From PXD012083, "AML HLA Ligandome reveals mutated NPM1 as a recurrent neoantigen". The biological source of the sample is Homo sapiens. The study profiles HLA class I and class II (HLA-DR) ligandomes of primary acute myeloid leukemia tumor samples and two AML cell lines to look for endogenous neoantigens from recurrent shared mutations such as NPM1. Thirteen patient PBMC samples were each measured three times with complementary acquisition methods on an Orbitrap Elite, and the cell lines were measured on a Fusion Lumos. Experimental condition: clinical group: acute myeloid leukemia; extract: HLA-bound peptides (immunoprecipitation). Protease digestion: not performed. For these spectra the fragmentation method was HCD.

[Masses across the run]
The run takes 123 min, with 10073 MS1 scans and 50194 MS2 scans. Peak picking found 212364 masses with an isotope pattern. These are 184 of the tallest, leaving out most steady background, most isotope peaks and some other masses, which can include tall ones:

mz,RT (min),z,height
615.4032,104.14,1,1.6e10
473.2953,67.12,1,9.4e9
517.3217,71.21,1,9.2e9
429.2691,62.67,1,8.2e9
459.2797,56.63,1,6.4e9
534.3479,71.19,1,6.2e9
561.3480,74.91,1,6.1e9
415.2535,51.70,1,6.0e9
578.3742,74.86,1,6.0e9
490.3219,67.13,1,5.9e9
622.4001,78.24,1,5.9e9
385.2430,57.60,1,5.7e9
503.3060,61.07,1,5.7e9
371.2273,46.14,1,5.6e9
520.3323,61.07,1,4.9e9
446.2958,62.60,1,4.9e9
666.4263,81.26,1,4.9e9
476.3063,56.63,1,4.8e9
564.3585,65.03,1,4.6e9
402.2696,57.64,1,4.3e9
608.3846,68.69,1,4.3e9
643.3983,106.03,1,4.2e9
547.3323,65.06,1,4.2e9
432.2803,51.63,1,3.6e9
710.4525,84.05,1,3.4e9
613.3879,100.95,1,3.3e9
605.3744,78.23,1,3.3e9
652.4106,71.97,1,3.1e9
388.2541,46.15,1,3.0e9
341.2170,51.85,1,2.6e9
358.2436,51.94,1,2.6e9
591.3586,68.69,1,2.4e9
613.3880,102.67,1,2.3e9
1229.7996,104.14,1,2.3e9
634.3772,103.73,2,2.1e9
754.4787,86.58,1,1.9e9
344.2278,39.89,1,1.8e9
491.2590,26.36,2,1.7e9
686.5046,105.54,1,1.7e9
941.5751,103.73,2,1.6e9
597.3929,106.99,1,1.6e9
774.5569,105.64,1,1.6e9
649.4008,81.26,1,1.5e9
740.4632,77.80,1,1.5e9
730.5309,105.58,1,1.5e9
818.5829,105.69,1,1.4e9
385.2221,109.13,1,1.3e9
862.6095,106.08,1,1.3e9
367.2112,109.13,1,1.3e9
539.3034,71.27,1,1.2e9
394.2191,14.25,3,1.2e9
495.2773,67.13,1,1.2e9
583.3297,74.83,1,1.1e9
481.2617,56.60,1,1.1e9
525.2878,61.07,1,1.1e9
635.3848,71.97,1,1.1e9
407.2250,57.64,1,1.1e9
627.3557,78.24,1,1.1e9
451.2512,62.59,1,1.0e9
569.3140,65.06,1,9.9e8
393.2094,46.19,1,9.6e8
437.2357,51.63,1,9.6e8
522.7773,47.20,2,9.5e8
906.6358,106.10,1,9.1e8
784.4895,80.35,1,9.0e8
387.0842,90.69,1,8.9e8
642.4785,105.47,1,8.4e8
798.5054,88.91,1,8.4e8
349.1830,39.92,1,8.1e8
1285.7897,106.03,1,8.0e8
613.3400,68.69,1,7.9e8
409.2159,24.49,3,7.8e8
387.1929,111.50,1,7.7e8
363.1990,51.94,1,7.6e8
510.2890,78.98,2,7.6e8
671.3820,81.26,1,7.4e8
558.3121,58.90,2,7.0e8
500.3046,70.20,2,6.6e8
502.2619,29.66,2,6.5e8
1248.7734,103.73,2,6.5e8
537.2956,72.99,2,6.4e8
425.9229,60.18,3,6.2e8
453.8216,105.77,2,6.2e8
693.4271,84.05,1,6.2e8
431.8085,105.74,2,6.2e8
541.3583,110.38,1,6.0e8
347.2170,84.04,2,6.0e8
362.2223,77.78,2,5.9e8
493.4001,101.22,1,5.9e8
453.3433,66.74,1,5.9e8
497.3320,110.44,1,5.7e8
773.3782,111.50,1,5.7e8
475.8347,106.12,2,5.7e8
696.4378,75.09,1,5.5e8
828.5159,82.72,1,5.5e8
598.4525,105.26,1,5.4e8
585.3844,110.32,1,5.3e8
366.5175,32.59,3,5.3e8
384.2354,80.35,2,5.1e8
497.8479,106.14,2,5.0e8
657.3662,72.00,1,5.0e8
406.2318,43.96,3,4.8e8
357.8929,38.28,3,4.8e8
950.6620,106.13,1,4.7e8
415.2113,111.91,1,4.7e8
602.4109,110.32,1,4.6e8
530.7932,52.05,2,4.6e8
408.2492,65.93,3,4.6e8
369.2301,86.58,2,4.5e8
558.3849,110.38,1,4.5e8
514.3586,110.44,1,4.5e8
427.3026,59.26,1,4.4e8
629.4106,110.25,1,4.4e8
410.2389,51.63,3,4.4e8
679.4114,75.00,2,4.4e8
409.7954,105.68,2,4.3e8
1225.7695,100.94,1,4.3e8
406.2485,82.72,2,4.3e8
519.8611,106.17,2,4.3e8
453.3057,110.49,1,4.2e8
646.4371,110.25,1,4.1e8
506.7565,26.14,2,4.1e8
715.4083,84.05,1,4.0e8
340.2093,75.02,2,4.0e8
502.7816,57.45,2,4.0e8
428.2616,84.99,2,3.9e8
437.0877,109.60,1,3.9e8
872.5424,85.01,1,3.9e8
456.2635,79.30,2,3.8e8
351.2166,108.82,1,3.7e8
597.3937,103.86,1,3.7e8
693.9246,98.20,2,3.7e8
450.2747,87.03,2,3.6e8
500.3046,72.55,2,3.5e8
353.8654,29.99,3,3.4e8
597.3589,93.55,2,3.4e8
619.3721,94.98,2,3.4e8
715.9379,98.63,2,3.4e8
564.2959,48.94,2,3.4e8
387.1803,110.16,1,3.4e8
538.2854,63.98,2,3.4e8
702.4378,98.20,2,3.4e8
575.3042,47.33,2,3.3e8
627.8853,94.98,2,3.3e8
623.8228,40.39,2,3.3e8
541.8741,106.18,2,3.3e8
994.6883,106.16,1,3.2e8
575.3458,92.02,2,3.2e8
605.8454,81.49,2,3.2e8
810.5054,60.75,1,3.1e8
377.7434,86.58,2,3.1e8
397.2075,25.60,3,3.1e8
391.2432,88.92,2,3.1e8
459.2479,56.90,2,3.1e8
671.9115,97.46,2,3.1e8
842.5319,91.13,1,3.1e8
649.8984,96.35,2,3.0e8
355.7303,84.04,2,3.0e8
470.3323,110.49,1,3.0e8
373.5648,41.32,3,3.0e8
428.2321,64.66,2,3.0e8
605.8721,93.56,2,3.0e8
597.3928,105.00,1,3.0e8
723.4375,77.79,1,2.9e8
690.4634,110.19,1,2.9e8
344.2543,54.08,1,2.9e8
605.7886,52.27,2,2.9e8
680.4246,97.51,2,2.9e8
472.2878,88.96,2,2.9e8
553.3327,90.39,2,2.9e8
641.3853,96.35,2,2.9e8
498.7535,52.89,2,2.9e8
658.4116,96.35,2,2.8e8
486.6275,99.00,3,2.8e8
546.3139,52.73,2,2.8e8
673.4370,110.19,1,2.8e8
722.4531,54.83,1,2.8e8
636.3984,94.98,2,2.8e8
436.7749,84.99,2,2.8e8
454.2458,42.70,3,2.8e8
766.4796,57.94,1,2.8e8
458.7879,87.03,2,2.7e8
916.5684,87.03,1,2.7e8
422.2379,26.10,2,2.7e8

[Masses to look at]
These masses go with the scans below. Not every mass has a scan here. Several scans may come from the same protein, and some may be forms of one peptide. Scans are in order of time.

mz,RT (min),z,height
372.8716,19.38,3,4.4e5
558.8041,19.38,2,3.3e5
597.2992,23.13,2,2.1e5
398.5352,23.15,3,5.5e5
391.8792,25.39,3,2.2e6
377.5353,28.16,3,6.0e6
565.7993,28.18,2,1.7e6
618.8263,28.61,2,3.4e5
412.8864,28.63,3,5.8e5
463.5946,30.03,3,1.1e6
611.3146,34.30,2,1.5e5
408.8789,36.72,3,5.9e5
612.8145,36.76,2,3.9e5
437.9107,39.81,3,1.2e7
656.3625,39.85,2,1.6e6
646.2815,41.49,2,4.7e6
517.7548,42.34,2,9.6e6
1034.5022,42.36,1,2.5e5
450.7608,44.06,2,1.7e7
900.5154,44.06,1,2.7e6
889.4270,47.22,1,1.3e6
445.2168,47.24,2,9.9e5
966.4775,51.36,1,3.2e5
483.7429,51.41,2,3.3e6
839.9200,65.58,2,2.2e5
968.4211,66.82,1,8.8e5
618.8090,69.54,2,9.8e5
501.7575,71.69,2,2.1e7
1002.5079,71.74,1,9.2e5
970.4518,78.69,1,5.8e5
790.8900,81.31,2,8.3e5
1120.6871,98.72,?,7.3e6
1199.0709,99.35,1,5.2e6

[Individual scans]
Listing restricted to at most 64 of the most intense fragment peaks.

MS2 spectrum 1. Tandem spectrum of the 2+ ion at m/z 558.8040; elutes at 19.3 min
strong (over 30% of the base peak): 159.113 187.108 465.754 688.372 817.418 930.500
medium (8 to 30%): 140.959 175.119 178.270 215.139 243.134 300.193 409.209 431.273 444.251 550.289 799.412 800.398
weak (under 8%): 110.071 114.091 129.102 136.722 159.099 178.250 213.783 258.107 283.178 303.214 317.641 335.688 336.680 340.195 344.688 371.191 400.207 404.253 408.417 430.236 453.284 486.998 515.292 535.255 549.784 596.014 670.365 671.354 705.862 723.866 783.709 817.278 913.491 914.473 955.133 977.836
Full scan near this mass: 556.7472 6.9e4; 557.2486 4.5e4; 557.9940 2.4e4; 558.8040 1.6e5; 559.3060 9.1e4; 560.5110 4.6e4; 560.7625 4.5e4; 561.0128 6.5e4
Leading candidate: SVIEQEQKR
Confidence in the match: secure, 99%
Peak assignments:
817.418	y6
930.500	y7
159.113	a2
465.754	y7++
688.372	y5
187.108	b2
409.209	y6++
175.119	y1
300.193	b3
431.273	y3
243.134	int(IE)
550.289	p-NH3++
215.139	int(IE-CO)
799.412	y6-H2O
800.398	y6-NH3
671.354	y5-NH3
400.207	y6-H2O++
335.688	y5-H2O++
303.214	y2
515.292	y8++
670.365	y5-H2O
258.107	int(EQ)
371.191	int(IEQ)
344.688	y5++

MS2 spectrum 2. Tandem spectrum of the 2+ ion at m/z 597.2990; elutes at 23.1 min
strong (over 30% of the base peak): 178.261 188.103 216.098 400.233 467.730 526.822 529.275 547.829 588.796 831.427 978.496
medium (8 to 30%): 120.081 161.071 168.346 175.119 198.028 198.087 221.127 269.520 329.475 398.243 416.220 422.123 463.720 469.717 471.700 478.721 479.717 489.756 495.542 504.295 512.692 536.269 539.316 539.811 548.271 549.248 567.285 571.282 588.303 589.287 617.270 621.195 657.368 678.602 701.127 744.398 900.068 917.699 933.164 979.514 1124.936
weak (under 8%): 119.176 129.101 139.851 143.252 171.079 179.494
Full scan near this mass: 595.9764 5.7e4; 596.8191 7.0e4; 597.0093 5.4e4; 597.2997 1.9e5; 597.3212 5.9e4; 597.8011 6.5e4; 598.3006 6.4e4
Leading candidate: NTFSSKEPQR
Confidence in the match: secure, 99%
Peak assignments:
831.427	y7
978.496	y8
588.796	p-NH3++
400.233	y3
216.098	b2
529.275	y4
188.103	a2
489.756	y8++
588.303	p-H2O++
744.398	y6
175.119	y1
120.081	imm. F
416.220	y7++
657.368	y5
198.087	b2-H2O

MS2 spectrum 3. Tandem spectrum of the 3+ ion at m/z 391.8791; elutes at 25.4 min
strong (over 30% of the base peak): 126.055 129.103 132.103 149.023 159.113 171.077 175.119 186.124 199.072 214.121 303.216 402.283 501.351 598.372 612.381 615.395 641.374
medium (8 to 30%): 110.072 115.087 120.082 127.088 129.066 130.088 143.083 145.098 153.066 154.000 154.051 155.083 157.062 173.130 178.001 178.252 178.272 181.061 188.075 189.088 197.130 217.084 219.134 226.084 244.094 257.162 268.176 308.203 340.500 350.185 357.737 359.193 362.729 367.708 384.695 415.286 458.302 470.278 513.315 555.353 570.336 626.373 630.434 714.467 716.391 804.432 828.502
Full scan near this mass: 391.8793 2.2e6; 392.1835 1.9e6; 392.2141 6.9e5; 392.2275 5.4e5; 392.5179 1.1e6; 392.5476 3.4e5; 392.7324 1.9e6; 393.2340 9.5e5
Leading candidate: ESENVNVVKR
Confidence in the match: secure, 99%
Peak assignments:
615.395	y5
402.283	y3
175.119	y1
501.351	y4
303.216	y2
199.072	b2-H2O
598.372	y5-NH3
308.203	y5++
714.467	y6
189.088	a2
357.737	y6++
828.502	y7
217.084	b2
470.278	y8-H2O++

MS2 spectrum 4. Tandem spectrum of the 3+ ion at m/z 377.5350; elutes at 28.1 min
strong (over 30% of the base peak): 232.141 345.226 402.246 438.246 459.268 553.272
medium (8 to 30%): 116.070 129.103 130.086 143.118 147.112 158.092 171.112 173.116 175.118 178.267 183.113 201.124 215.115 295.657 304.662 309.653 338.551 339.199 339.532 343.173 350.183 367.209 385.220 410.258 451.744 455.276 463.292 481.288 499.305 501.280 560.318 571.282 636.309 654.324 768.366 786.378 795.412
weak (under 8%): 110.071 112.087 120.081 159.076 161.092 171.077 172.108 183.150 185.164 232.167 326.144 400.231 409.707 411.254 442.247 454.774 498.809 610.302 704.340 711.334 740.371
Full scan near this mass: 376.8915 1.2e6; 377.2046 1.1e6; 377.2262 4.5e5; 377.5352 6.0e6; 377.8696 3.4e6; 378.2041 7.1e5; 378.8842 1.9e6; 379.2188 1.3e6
Leading candidate: EVRADTGGLGR
Confidence in the match: secure, 99%
Peak assignments:
232.141	y2
459.268	y5
553.272	b5-H2O
402.246	y4
345.226	y3
438.246	b4-H2O
367.209	b3-H2O
175.118	y1
571.282	b5
143.118	int(GL-CO)
215.115	y2-NH3
158.092	y1-NH3
768.366	b8-H2O
451.744	y9++
201.124	a2
560.318	y6
171.112	int(GL)
501.280	y10++
385.220	b3
786.378	b8
173.116	y3++
654.324	b6-H2O
343.173	int(RAD)
442.247	y5-NH3
711.334	b7-H2O
159.076	int(TG)
112.087	imm. R-NH3

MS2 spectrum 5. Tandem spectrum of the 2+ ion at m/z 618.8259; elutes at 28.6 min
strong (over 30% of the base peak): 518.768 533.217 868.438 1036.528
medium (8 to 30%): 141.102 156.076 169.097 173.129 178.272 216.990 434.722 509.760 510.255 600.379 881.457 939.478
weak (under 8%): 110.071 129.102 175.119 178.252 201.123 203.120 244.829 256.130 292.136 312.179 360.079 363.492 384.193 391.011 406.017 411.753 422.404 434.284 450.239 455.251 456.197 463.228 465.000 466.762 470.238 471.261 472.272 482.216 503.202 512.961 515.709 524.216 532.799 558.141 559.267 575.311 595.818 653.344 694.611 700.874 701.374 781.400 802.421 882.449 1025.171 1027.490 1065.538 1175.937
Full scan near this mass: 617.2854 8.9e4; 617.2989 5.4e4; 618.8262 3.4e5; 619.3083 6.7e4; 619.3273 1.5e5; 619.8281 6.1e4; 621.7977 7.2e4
Leading candidate: SLPASQNNLRH
Confidence in the match: secure, 99%
Peak assignments:
518.768	y9++
1036.528	y9
868.438	y7
173.129	a2
939.478	y8
510.255	y9-NH3++
434.722	y7++
141.102	int(PA-CO)
509.760	y9-H2O++
169.097	int(PA)
156.076	y1
110.071	imm. H
201.123	b2
470.238	y8++
653.344	y5
781.400	y6
256.130	int(PAS)
575.311	y10++
312.179	y2

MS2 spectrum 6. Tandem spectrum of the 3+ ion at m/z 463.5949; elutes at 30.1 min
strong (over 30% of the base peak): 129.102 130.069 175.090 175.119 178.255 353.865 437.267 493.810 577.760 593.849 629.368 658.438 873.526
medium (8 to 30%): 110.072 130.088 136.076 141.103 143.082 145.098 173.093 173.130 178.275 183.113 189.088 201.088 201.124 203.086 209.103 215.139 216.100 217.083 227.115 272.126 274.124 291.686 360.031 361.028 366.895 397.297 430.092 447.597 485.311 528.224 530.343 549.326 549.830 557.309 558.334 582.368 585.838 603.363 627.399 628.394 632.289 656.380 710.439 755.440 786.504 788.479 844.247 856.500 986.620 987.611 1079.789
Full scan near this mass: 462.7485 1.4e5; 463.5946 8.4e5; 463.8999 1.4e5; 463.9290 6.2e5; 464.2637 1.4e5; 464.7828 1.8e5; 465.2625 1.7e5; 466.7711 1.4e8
Leading candidate: MAAEISQKNIKR
Confidence in the match: secure, 99%
Peak assignments:
593.849	y10++
629.368	y11++
873.526	y7
175.090	a2
493.810	y8++
175.119	y1
437.267	y7++
658.438	y5
203.086	b2
272.126	int(AAE)
530.343	y4
173.093	int(AE-CO)
558.334	y9++
786.504	y6
201.088	int(AE)
986.620	y8
201.124	int(IS)
143.082	int(AA)
274.124	b3
183.113	int(IS-H2O)
549.326	y9-H2O++
173.130	int(IS-CO)
216.100	int(SQ)
856.500	y7-NH3

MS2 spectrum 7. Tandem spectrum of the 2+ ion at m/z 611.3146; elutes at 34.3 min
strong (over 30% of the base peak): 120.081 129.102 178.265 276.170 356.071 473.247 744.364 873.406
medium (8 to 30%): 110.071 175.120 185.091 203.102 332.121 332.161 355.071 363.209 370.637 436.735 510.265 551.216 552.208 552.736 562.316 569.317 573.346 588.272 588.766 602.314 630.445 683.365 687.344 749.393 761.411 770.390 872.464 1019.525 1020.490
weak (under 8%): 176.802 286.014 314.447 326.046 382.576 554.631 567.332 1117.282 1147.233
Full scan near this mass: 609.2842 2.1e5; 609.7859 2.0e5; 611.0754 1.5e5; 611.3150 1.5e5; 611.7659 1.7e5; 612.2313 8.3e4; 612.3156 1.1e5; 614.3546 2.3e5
Leading candidate: TTFKGVDPNSR
Confidence in the match: secure, 99%
Peak assignments:
473.247	y4
744.364	y7
120.081	imm. F
276.170	int(FK)
872.464	y8
1019.525	y9
687.344	y6
332.161	b3-H2O
436.735	y8++
749.393	b7
588.272	y5
510.265	y9++
175.120	y1
602.314	p-H2O++
203.102	b2
185.091	b2-H2O

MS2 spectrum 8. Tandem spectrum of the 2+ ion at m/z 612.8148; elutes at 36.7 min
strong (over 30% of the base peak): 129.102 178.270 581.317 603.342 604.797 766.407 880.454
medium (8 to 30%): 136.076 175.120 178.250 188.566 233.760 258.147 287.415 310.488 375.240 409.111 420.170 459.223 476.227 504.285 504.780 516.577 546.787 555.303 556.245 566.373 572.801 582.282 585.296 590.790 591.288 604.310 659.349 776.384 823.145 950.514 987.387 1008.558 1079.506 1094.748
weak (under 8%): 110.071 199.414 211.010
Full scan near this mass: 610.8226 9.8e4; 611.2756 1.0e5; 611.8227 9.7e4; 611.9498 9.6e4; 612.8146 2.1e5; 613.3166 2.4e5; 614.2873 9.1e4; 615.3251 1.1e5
Leading candidate: DTKNYVEVTR
Confidence in the match: secure, 99%
Peak assignments:
880.454	y7
766.407	y6
603.342	y5
604.310	p-NH3++
504.285	y4
175.120	y1
546.787	y9-NH3++
504.780	y8++
1008.558	y8
459.223	b4
375.240	y3
555.303	y9++
136.076	imm. Y

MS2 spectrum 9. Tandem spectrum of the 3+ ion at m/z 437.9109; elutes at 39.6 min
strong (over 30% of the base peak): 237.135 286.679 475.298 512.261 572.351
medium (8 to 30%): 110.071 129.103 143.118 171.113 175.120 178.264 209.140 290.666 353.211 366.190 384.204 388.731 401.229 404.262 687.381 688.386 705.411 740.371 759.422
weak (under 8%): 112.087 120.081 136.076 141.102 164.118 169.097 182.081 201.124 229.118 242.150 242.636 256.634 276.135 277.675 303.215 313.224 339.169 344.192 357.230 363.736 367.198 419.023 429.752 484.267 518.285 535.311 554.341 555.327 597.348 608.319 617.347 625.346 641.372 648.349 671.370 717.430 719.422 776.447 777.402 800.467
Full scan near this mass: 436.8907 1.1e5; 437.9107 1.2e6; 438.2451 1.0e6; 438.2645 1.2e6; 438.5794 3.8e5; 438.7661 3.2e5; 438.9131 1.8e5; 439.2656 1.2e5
Leading candidate: HVFQIDPATKR
Confidence in the match: secure, 99%
Peak assignments:
572.351	y5
286.679	y5++
512.261	b4
237.135	b2
475.298	y4
209.140	a2
110.071	imm. H
404.262	y3
175.120	y1
687.381	y6
740.371	b6
384.204	b3
366.190	b3-H2O
625.346	b5
120.081	imm. F
256.634	b4++
242.150	int(QI)
276.135	int(FQ)
555.327	y5-NH3
141.102	int(PA-CO)
169.097	int(PA)
303.215	y2
229.118	int(ID)
277.675	y5-H2O++
484.267	a4
800.467	y7
608.319	b5-NH3
201.124	int(ID-CO)
554.341	y5-H2O
597.348	a5
344.192	y6++
112.087	imm. R-NH3

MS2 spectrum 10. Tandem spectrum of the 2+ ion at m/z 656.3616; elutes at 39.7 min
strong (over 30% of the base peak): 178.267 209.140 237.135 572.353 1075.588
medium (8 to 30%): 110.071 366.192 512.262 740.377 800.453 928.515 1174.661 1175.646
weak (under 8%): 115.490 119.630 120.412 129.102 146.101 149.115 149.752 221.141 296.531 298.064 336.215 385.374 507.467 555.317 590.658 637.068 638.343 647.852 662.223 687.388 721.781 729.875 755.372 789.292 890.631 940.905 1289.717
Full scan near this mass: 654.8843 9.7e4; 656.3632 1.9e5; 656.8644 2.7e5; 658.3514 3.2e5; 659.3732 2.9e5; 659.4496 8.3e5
Same neutral mass as scan 9, at another charge and at about the same time. Recurring here: that scan's b2, b4, b6, y5, y6 and y7.
Leading candidate: HVFQIDPATKR
Confidence in the match: secure, 99%
Peak assignments:
1075.588	y9
572.353	y5
209.140	a2
237.135	b2
110.071	imm. H
928.515	y8
1174.661	y10
740.377	b6
512.262	b4
800.453	y7
366.192	b3-H2O
555.317	y5-NH3
687.388	y6
647.852	p-NH3++

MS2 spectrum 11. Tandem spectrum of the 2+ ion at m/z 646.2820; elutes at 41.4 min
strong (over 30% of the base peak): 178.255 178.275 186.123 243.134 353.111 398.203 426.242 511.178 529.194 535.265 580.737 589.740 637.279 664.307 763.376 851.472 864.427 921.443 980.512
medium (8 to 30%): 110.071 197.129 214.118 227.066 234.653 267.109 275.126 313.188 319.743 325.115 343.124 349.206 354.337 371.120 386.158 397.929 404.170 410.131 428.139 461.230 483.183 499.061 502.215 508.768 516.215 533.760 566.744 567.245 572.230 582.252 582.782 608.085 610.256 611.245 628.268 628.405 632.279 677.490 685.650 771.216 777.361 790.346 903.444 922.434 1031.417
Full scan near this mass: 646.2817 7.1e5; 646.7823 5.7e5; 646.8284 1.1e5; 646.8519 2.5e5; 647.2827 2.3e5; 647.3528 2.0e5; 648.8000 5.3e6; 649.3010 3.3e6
Leading candidate: [Gln->pyro-Glu]-QDGSGTVEHHEL
Confidence in the match: secure, 99%
Peak assignments:
511.178	b6-H2O
535.265	y4
664.307	y5
398.203	y3
763.376	y6
921.443	y8
637.279	p-H2O++
353.111	b4-H2O
580.737	b11++
243.134	y2-H2O
529.194	b6
864.427	y7
227.066	b2
404.170	int(EHH)
1031.417	b10
628.268	b7
343.124	a4
428.139	b5
267.109	int(EH)
516.215	b10++
461.230	y8++
110.071	imm. H
371.120	b4
610.256	b7-H2O
572.230	b11-NH3++
903.444	y8-H2O
410.131	b5-H2O
386.158	int(EHH-H2O)
275.126	int(HH)

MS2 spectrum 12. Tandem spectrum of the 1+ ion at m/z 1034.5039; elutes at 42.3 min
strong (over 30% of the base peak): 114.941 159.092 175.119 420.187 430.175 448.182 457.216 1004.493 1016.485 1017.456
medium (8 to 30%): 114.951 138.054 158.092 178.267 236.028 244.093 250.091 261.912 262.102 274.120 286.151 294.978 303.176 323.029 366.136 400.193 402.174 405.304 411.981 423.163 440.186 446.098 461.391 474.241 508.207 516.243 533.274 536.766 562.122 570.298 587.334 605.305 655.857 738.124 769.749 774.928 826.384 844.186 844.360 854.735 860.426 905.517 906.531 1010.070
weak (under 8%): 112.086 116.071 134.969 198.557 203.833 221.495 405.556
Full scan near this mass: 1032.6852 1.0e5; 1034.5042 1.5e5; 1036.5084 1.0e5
Leading candidate: SSSWIGNQR
Confidence in the match: secure, 99%
Peak assignments:
1016.485	p-H2O
175.119	y1
430.175	b4-H2O
159.092	imm. W
1017.456	p-NH3
420.187	a4
457.216	y4-NH3
448.182	b4
570.298	y5-NH3
474.241	y4
274.120	int(SW)
587.334	y5
303.176	y2
860.426	y7
262.102	b3
112.086	imm. R-NH3

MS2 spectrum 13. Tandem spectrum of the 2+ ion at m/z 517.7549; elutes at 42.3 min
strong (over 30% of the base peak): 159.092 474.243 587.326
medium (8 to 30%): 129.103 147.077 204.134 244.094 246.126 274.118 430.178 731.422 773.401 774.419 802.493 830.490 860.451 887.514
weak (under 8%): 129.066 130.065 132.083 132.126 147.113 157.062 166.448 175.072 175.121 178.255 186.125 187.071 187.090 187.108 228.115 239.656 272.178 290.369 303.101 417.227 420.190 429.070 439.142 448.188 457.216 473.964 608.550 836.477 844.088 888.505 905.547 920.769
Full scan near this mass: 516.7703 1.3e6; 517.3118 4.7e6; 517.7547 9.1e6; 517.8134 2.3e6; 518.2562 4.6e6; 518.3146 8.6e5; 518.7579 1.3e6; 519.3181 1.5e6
The same neutral mass as scan 12, in a different charge state and at about the same time. Recurring here: scan 12's b4, y1, y4 and y5.
Leading candidate: SSSWIGNQR
Confidence in the match: secure, 99%
Peak assignments:
474.243	y4
587.326	y5
159.092	imm. W
773.401	y6
860.451	y7
274.118	int(SW)
246.126	int(SW-CO)
244.094	b3-H2O
147.077	a2
430.178	b4-H2O
175.121	y1
157.062	b2-H2O
420.190	a4
175.072	b2
448.188	b4
417.227	y3
457.216	y4-NH3

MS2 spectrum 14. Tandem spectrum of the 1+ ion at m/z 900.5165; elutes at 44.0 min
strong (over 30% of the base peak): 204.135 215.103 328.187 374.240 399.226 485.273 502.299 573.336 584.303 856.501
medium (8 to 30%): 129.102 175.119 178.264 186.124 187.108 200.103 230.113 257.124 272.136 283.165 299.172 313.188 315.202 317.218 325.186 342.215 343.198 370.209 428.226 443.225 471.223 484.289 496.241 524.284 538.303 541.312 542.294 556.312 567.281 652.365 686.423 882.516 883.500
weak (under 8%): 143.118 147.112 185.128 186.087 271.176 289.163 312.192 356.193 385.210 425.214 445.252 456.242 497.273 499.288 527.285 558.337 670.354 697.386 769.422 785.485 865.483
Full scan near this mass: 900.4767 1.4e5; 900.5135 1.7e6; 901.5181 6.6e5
Leading candidate: DVIAQGIGK
Confidence in the match: secure, 99%
Peak assignments:
374.240	y4
328.187	b3
584.303	b6
573.336	y6
215.103	b2
399.226	b4
204.135	y2
485.273	y5-NH3
502.299	y5
883.500	p-NH3
257.124	int(AQG)
686.423	y7
882.516	p-H2O
370.209	int(IAQG)
317.218	y3
187.108	a2
129.102	y1-H2O
299.172	int(QGI)
200.103	int(AQ)
556.312	y6-NH3
313.188	int(IAQ)
567.281	b6-NH3
186.124	y2-H2O
697.386	b7
499.288	a5
185.128	int(IA)
147.112	y1
527.285	b5
186.087	int(QG)
785.485	y8
356.193	int(QGIG)

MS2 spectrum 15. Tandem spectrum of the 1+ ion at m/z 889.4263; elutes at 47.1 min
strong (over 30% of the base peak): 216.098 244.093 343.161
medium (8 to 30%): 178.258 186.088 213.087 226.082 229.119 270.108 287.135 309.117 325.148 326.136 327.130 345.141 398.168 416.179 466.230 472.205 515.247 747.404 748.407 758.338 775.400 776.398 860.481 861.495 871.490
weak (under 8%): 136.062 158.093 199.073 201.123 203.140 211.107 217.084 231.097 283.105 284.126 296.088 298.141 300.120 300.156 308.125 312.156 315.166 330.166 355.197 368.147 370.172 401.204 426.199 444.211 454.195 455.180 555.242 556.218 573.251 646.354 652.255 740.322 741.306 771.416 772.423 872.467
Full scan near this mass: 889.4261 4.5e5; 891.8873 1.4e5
Leading candidate: NEVETNAL
Confidence in the match: secure, 99%
Peak assignments:
244.093	b2
343.161	b3
216.098	a2
327.130	int(ETN-H2O)
472.205	b4
229.119	int(EV)
287.135	int(TNA)
345.141	int(ETN)
416.179	int(ETNA)
758.338	b7
213.087	int(ET-H2O)
186.088	int(NA)
315.166	a3
330.166	int(VET)
741.306	b7-NH3
312.156	int(VET-H2O)
555.242	b5-H2O
444.211	a4
201.123	int(EV-CO)
573.251	b5
455.180	b4-NH3
211.107	int(EV-H2O)
454.195	b4-H2O
231.097	int(ET)
158.093	int(NA-CO)
401.204	y4-NH3
740.322	b7-H2O
203.140	y2

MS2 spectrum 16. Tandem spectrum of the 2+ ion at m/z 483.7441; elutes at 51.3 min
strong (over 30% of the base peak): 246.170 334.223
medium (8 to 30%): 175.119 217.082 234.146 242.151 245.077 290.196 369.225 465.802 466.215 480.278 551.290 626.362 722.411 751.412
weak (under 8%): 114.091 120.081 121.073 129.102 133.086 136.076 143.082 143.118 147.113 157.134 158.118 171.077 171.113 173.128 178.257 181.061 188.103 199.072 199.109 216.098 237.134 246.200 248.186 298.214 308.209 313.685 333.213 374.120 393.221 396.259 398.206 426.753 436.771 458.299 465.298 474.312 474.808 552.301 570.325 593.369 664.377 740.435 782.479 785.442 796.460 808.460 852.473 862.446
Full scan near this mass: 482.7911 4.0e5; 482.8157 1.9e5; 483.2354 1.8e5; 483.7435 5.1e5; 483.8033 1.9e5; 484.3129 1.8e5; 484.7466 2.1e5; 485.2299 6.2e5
Leading candidate: DEEIFVSK
Confidence in the match: probable, 90%
Peak assignments:
217.082	a2
245.077	b2
722.411	y6
234.146	y2
480.278	y4
129.102	y1-H2O
120.081	imm. F
593.369	y5
374.120	b3
333.213	y3
147.113	y1

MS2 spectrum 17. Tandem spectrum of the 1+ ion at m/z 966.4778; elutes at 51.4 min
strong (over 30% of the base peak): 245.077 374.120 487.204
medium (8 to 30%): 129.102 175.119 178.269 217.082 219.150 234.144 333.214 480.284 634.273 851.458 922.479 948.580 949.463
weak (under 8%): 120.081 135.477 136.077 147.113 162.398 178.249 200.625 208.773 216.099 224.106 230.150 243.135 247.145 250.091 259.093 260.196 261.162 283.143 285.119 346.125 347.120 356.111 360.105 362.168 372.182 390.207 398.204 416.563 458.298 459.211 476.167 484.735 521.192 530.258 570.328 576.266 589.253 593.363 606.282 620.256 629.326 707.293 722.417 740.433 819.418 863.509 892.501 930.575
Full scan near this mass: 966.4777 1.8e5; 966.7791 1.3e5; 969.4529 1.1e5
Same neutral mass as scan 16, at another charge and at about the same time. The peaks in common include scan 16's b2, b3, y1, y2, y3, y4, y5 and y6.
Leading candidate: DEEIFVSK
Confidence in the match: secure, 99%
Peak assignments:
374.120	b3
487.204	b4
245.077	b2
480.284	y4
234.144	y2
634.273	b5
333.214	y3
129.102	y1-H2O
851.458	y7
219.150	int(FV-CO)
949.463	p-NH3
217.082	a2
459.211	a4
120.081	imm. F
593.363	y5
247.145	int(FV)
147.113	y1
261.162	int(IF)
346.125	a3
722.417	y6
243.135	int(EI)
259.093	int(EE)

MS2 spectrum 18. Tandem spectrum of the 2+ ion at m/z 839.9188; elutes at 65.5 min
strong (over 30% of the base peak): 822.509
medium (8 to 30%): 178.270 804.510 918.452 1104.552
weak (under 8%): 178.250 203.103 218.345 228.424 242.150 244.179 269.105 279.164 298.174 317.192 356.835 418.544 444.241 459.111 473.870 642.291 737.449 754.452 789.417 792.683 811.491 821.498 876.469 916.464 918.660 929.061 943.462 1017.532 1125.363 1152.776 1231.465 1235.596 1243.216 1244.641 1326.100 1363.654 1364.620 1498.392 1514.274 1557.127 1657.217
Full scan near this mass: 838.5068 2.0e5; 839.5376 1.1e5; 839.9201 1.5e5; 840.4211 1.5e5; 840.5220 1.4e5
Leading candidate: TTIQMSVEESTPISR
Confidence in the match: secure, 99%
Peak assignments:
1104.552	y10
918.452	y8
1235.596	y11
789.417	y7
1017.532	y9
1363.654	y12
298.174	b3-H2O
203.103	b2
444.241	b4

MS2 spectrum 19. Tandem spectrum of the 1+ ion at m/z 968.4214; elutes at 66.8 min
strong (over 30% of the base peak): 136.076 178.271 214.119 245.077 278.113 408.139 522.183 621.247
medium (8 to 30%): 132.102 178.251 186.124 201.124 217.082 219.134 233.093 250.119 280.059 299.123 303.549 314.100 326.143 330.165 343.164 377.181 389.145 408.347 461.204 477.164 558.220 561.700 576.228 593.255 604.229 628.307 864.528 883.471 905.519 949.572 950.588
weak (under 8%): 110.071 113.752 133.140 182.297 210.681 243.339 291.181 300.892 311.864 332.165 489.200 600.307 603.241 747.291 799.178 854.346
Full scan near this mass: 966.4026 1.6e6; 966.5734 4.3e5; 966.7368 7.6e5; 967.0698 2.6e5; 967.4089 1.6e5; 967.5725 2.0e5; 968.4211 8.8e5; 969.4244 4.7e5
Leading candidate: DEYNVESI
Confidence in the match: secure, 99%
Peak assignments:
245.077	b2
136.076	imm. Y
408.139	b3
522.183	b4
621.247	b5
217.082	a2
593.255	a5
377.181	int(YNV)
219.134	y2
604.229	b5-NH3
201.124	y2-H2O
330.165	y3-H2O
132.102	y1
603.241	b5-H2O

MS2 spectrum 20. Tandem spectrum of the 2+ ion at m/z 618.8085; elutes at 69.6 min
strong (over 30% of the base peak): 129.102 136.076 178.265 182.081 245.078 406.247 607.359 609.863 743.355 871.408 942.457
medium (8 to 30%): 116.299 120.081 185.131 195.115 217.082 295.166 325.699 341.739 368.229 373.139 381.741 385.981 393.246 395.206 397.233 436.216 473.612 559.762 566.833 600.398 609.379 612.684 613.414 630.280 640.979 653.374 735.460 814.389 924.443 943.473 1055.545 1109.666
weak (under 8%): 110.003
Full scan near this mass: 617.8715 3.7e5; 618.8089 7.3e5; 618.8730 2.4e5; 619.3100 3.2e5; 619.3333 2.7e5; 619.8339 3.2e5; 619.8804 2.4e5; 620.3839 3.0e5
Leading candidate: DEQKELQALY
Confidence in the match: secure, 99%
Peak assignments:
942.457	b8
136.076	imm. Y
182.081	y1
743.355	b6
245.078	b2
871.408	b7
217.082	a2
436.216	b7++
924.443	b8-H2O
295.166	y2
630.280	b5
1055.545	b9
373.139	b3

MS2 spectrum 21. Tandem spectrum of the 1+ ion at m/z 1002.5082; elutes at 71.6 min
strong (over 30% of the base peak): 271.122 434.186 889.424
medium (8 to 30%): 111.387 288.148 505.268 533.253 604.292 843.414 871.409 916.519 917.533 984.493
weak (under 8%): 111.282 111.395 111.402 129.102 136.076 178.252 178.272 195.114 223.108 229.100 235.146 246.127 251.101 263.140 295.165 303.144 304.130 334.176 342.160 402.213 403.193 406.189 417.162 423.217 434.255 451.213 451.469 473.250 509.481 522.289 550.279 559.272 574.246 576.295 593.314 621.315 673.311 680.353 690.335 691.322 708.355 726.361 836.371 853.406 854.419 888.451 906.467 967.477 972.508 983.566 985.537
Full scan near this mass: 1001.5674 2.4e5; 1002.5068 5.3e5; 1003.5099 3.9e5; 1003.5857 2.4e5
Leading candidate: MRYVASYL
Confidence in the match: secure, 98%
Peak assignments:
533.253	b4-NH3
984.493	p-H2O
843.414	a7
288.148	b2
871.409	b7
604.292	b5-NH3
451.213	b3
522.289	a4
708.355	b6
691.322	b6-NH3
136.076	imm. Y
621.315	b5
550.279	b4
334.176	int(YVA)
295.165	y2
680.353	a6
423.217	a3
690.335	b6-H2O
853.406	b7-H2O

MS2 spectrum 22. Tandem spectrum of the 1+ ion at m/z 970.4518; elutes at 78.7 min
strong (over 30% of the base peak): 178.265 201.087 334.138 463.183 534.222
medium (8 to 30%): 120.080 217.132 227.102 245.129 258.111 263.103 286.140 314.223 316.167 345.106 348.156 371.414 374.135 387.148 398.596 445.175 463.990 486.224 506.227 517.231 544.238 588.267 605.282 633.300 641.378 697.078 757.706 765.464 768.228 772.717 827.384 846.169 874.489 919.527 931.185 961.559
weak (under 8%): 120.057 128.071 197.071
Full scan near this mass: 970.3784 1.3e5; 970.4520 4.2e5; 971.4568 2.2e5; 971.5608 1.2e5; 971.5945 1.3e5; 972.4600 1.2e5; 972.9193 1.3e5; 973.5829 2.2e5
Leading candidate: AEFDAVVGY
Confidence in the match: secure, 98%
Peak assignments:
334.138	int(FDA)
201.087	b2
534.222	b5
463.183	b4
445.175	b4-H2O
286.140	int(DAV)
506.227	a5
348.156	b3
120.080	imm. F

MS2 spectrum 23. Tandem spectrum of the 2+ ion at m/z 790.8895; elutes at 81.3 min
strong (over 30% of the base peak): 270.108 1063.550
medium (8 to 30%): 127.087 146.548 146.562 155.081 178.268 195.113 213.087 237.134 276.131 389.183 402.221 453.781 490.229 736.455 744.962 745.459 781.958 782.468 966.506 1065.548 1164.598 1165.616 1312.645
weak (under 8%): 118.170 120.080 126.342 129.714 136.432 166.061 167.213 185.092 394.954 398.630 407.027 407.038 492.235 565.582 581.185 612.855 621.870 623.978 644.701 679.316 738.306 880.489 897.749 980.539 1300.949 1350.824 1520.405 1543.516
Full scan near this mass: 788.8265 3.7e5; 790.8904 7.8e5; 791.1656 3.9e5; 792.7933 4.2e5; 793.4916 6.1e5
Leading candidate: GPDFTPSFANLGRTT
Confidence in the match: probable, 90%
Peak assignments:
1063.550	y10
270.108	b3
1164.598	y11
155.081	b2
966.506	y9
127.087	a2
120.080	imm. F

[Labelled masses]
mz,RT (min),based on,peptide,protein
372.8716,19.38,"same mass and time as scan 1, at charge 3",SVIEQEQKR,RBL2
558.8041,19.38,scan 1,SVIEQEQKR,RBL2
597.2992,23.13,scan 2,NTFSSKEPQR,CORO1C (or a close relative)
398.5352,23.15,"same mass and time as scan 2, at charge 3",NTFSSKEPQR,CORO1C (or a close relative)
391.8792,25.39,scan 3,ESENVNVVKR,FBXW5
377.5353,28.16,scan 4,EVRADTGGLGR,RBL2
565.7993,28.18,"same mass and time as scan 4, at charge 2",EVRADTGGLGR,RBL2
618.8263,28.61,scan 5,SLPASQNNLRH,ARL2BP
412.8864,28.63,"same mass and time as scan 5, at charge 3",SLPASQNNLRH,ARL2BP
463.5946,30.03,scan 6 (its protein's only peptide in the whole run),MAAEISQKNIKR,VPS41 (rests on one peptide)
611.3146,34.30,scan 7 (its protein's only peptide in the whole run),TTFKGVDPNSR,JPT1 (rests on one peptide)
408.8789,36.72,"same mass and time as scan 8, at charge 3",DTKNYVEVTR,MTX1
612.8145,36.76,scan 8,DTKNYVEVTR,MTX1
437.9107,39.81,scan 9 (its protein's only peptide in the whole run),HVFQIDPATKR,HOMER3 (rests on one peptide)
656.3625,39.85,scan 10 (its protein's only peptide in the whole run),HVFQIDPATKR,HOMER3 (rests on one peptide)
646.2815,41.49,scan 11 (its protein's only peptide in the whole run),[Gln->pyro-Glu]-QDGSGTVEHHEL,GCA (rests on one peptide)
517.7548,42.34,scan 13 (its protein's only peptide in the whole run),SSSWIGNQR,HROB (rests on one peptide)
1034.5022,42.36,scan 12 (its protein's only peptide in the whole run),SSSWIGNQR,HROB (rests on one peptide)
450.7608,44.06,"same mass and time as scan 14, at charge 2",DVIAQGIGK,RPLP2
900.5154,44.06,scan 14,DVIAQGIGK,RPLP2
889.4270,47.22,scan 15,NEVETNAL,CLSPN
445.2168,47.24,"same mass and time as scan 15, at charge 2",NEVETNAL,CLSPN
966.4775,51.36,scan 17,DEEIFVSK,CLSPN
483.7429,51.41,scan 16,DEEIFVSK,CLSPN
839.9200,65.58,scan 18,TTIQMSVEESTPISR,EIF4G1
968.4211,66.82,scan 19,DEYNVESI,RPL5
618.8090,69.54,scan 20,DEQKELQALY,EIF4G1
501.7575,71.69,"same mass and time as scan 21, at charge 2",MRYVASYL,RPLP2
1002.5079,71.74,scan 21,MRYVASYL,RPLP2
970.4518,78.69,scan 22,AEFDAVVGY,ARL2BP
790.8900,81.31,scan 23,GPDFTPSFANLGRTT,EIF4G1
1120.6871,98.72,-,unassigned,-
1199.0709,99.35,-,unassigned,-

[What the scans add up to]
- Scans 1 and 4: 2 peptides of Retinoblastoma-like protein 2 (RBL2, Q08999). These scans cover residues 505-513 and 648-658 of its 1139 residues.
- Scans 5 and 22: 2 peptides of ADP-ribosylation factor-like protein 2-binding protein (ARL2BP, Q9Y2Y0). These scans cover residues 19-27 and 153-163 of its 163 residues.
- Scans 14 and 21: 2 peptides of Large ribosomal subunit protein P2 (RPLP2, P05387). These scans cover residues 1-8 and 53-61 of its 115 residues.
- Scans 15, 16 and 17: 2 peptides of Claspin (CLSPN, Q9HAW4). These scans cover residues 47-54 and 373-380 of its 1339 residues.
- Scans 18, 20 and 23: 3 peptides of Eukaryotic translation initiation factor 4 gamma 1 (EIF4G1, Q04637). These scans cover residues 291-305, 663-677 and 1517-1526 of its 1599 residues.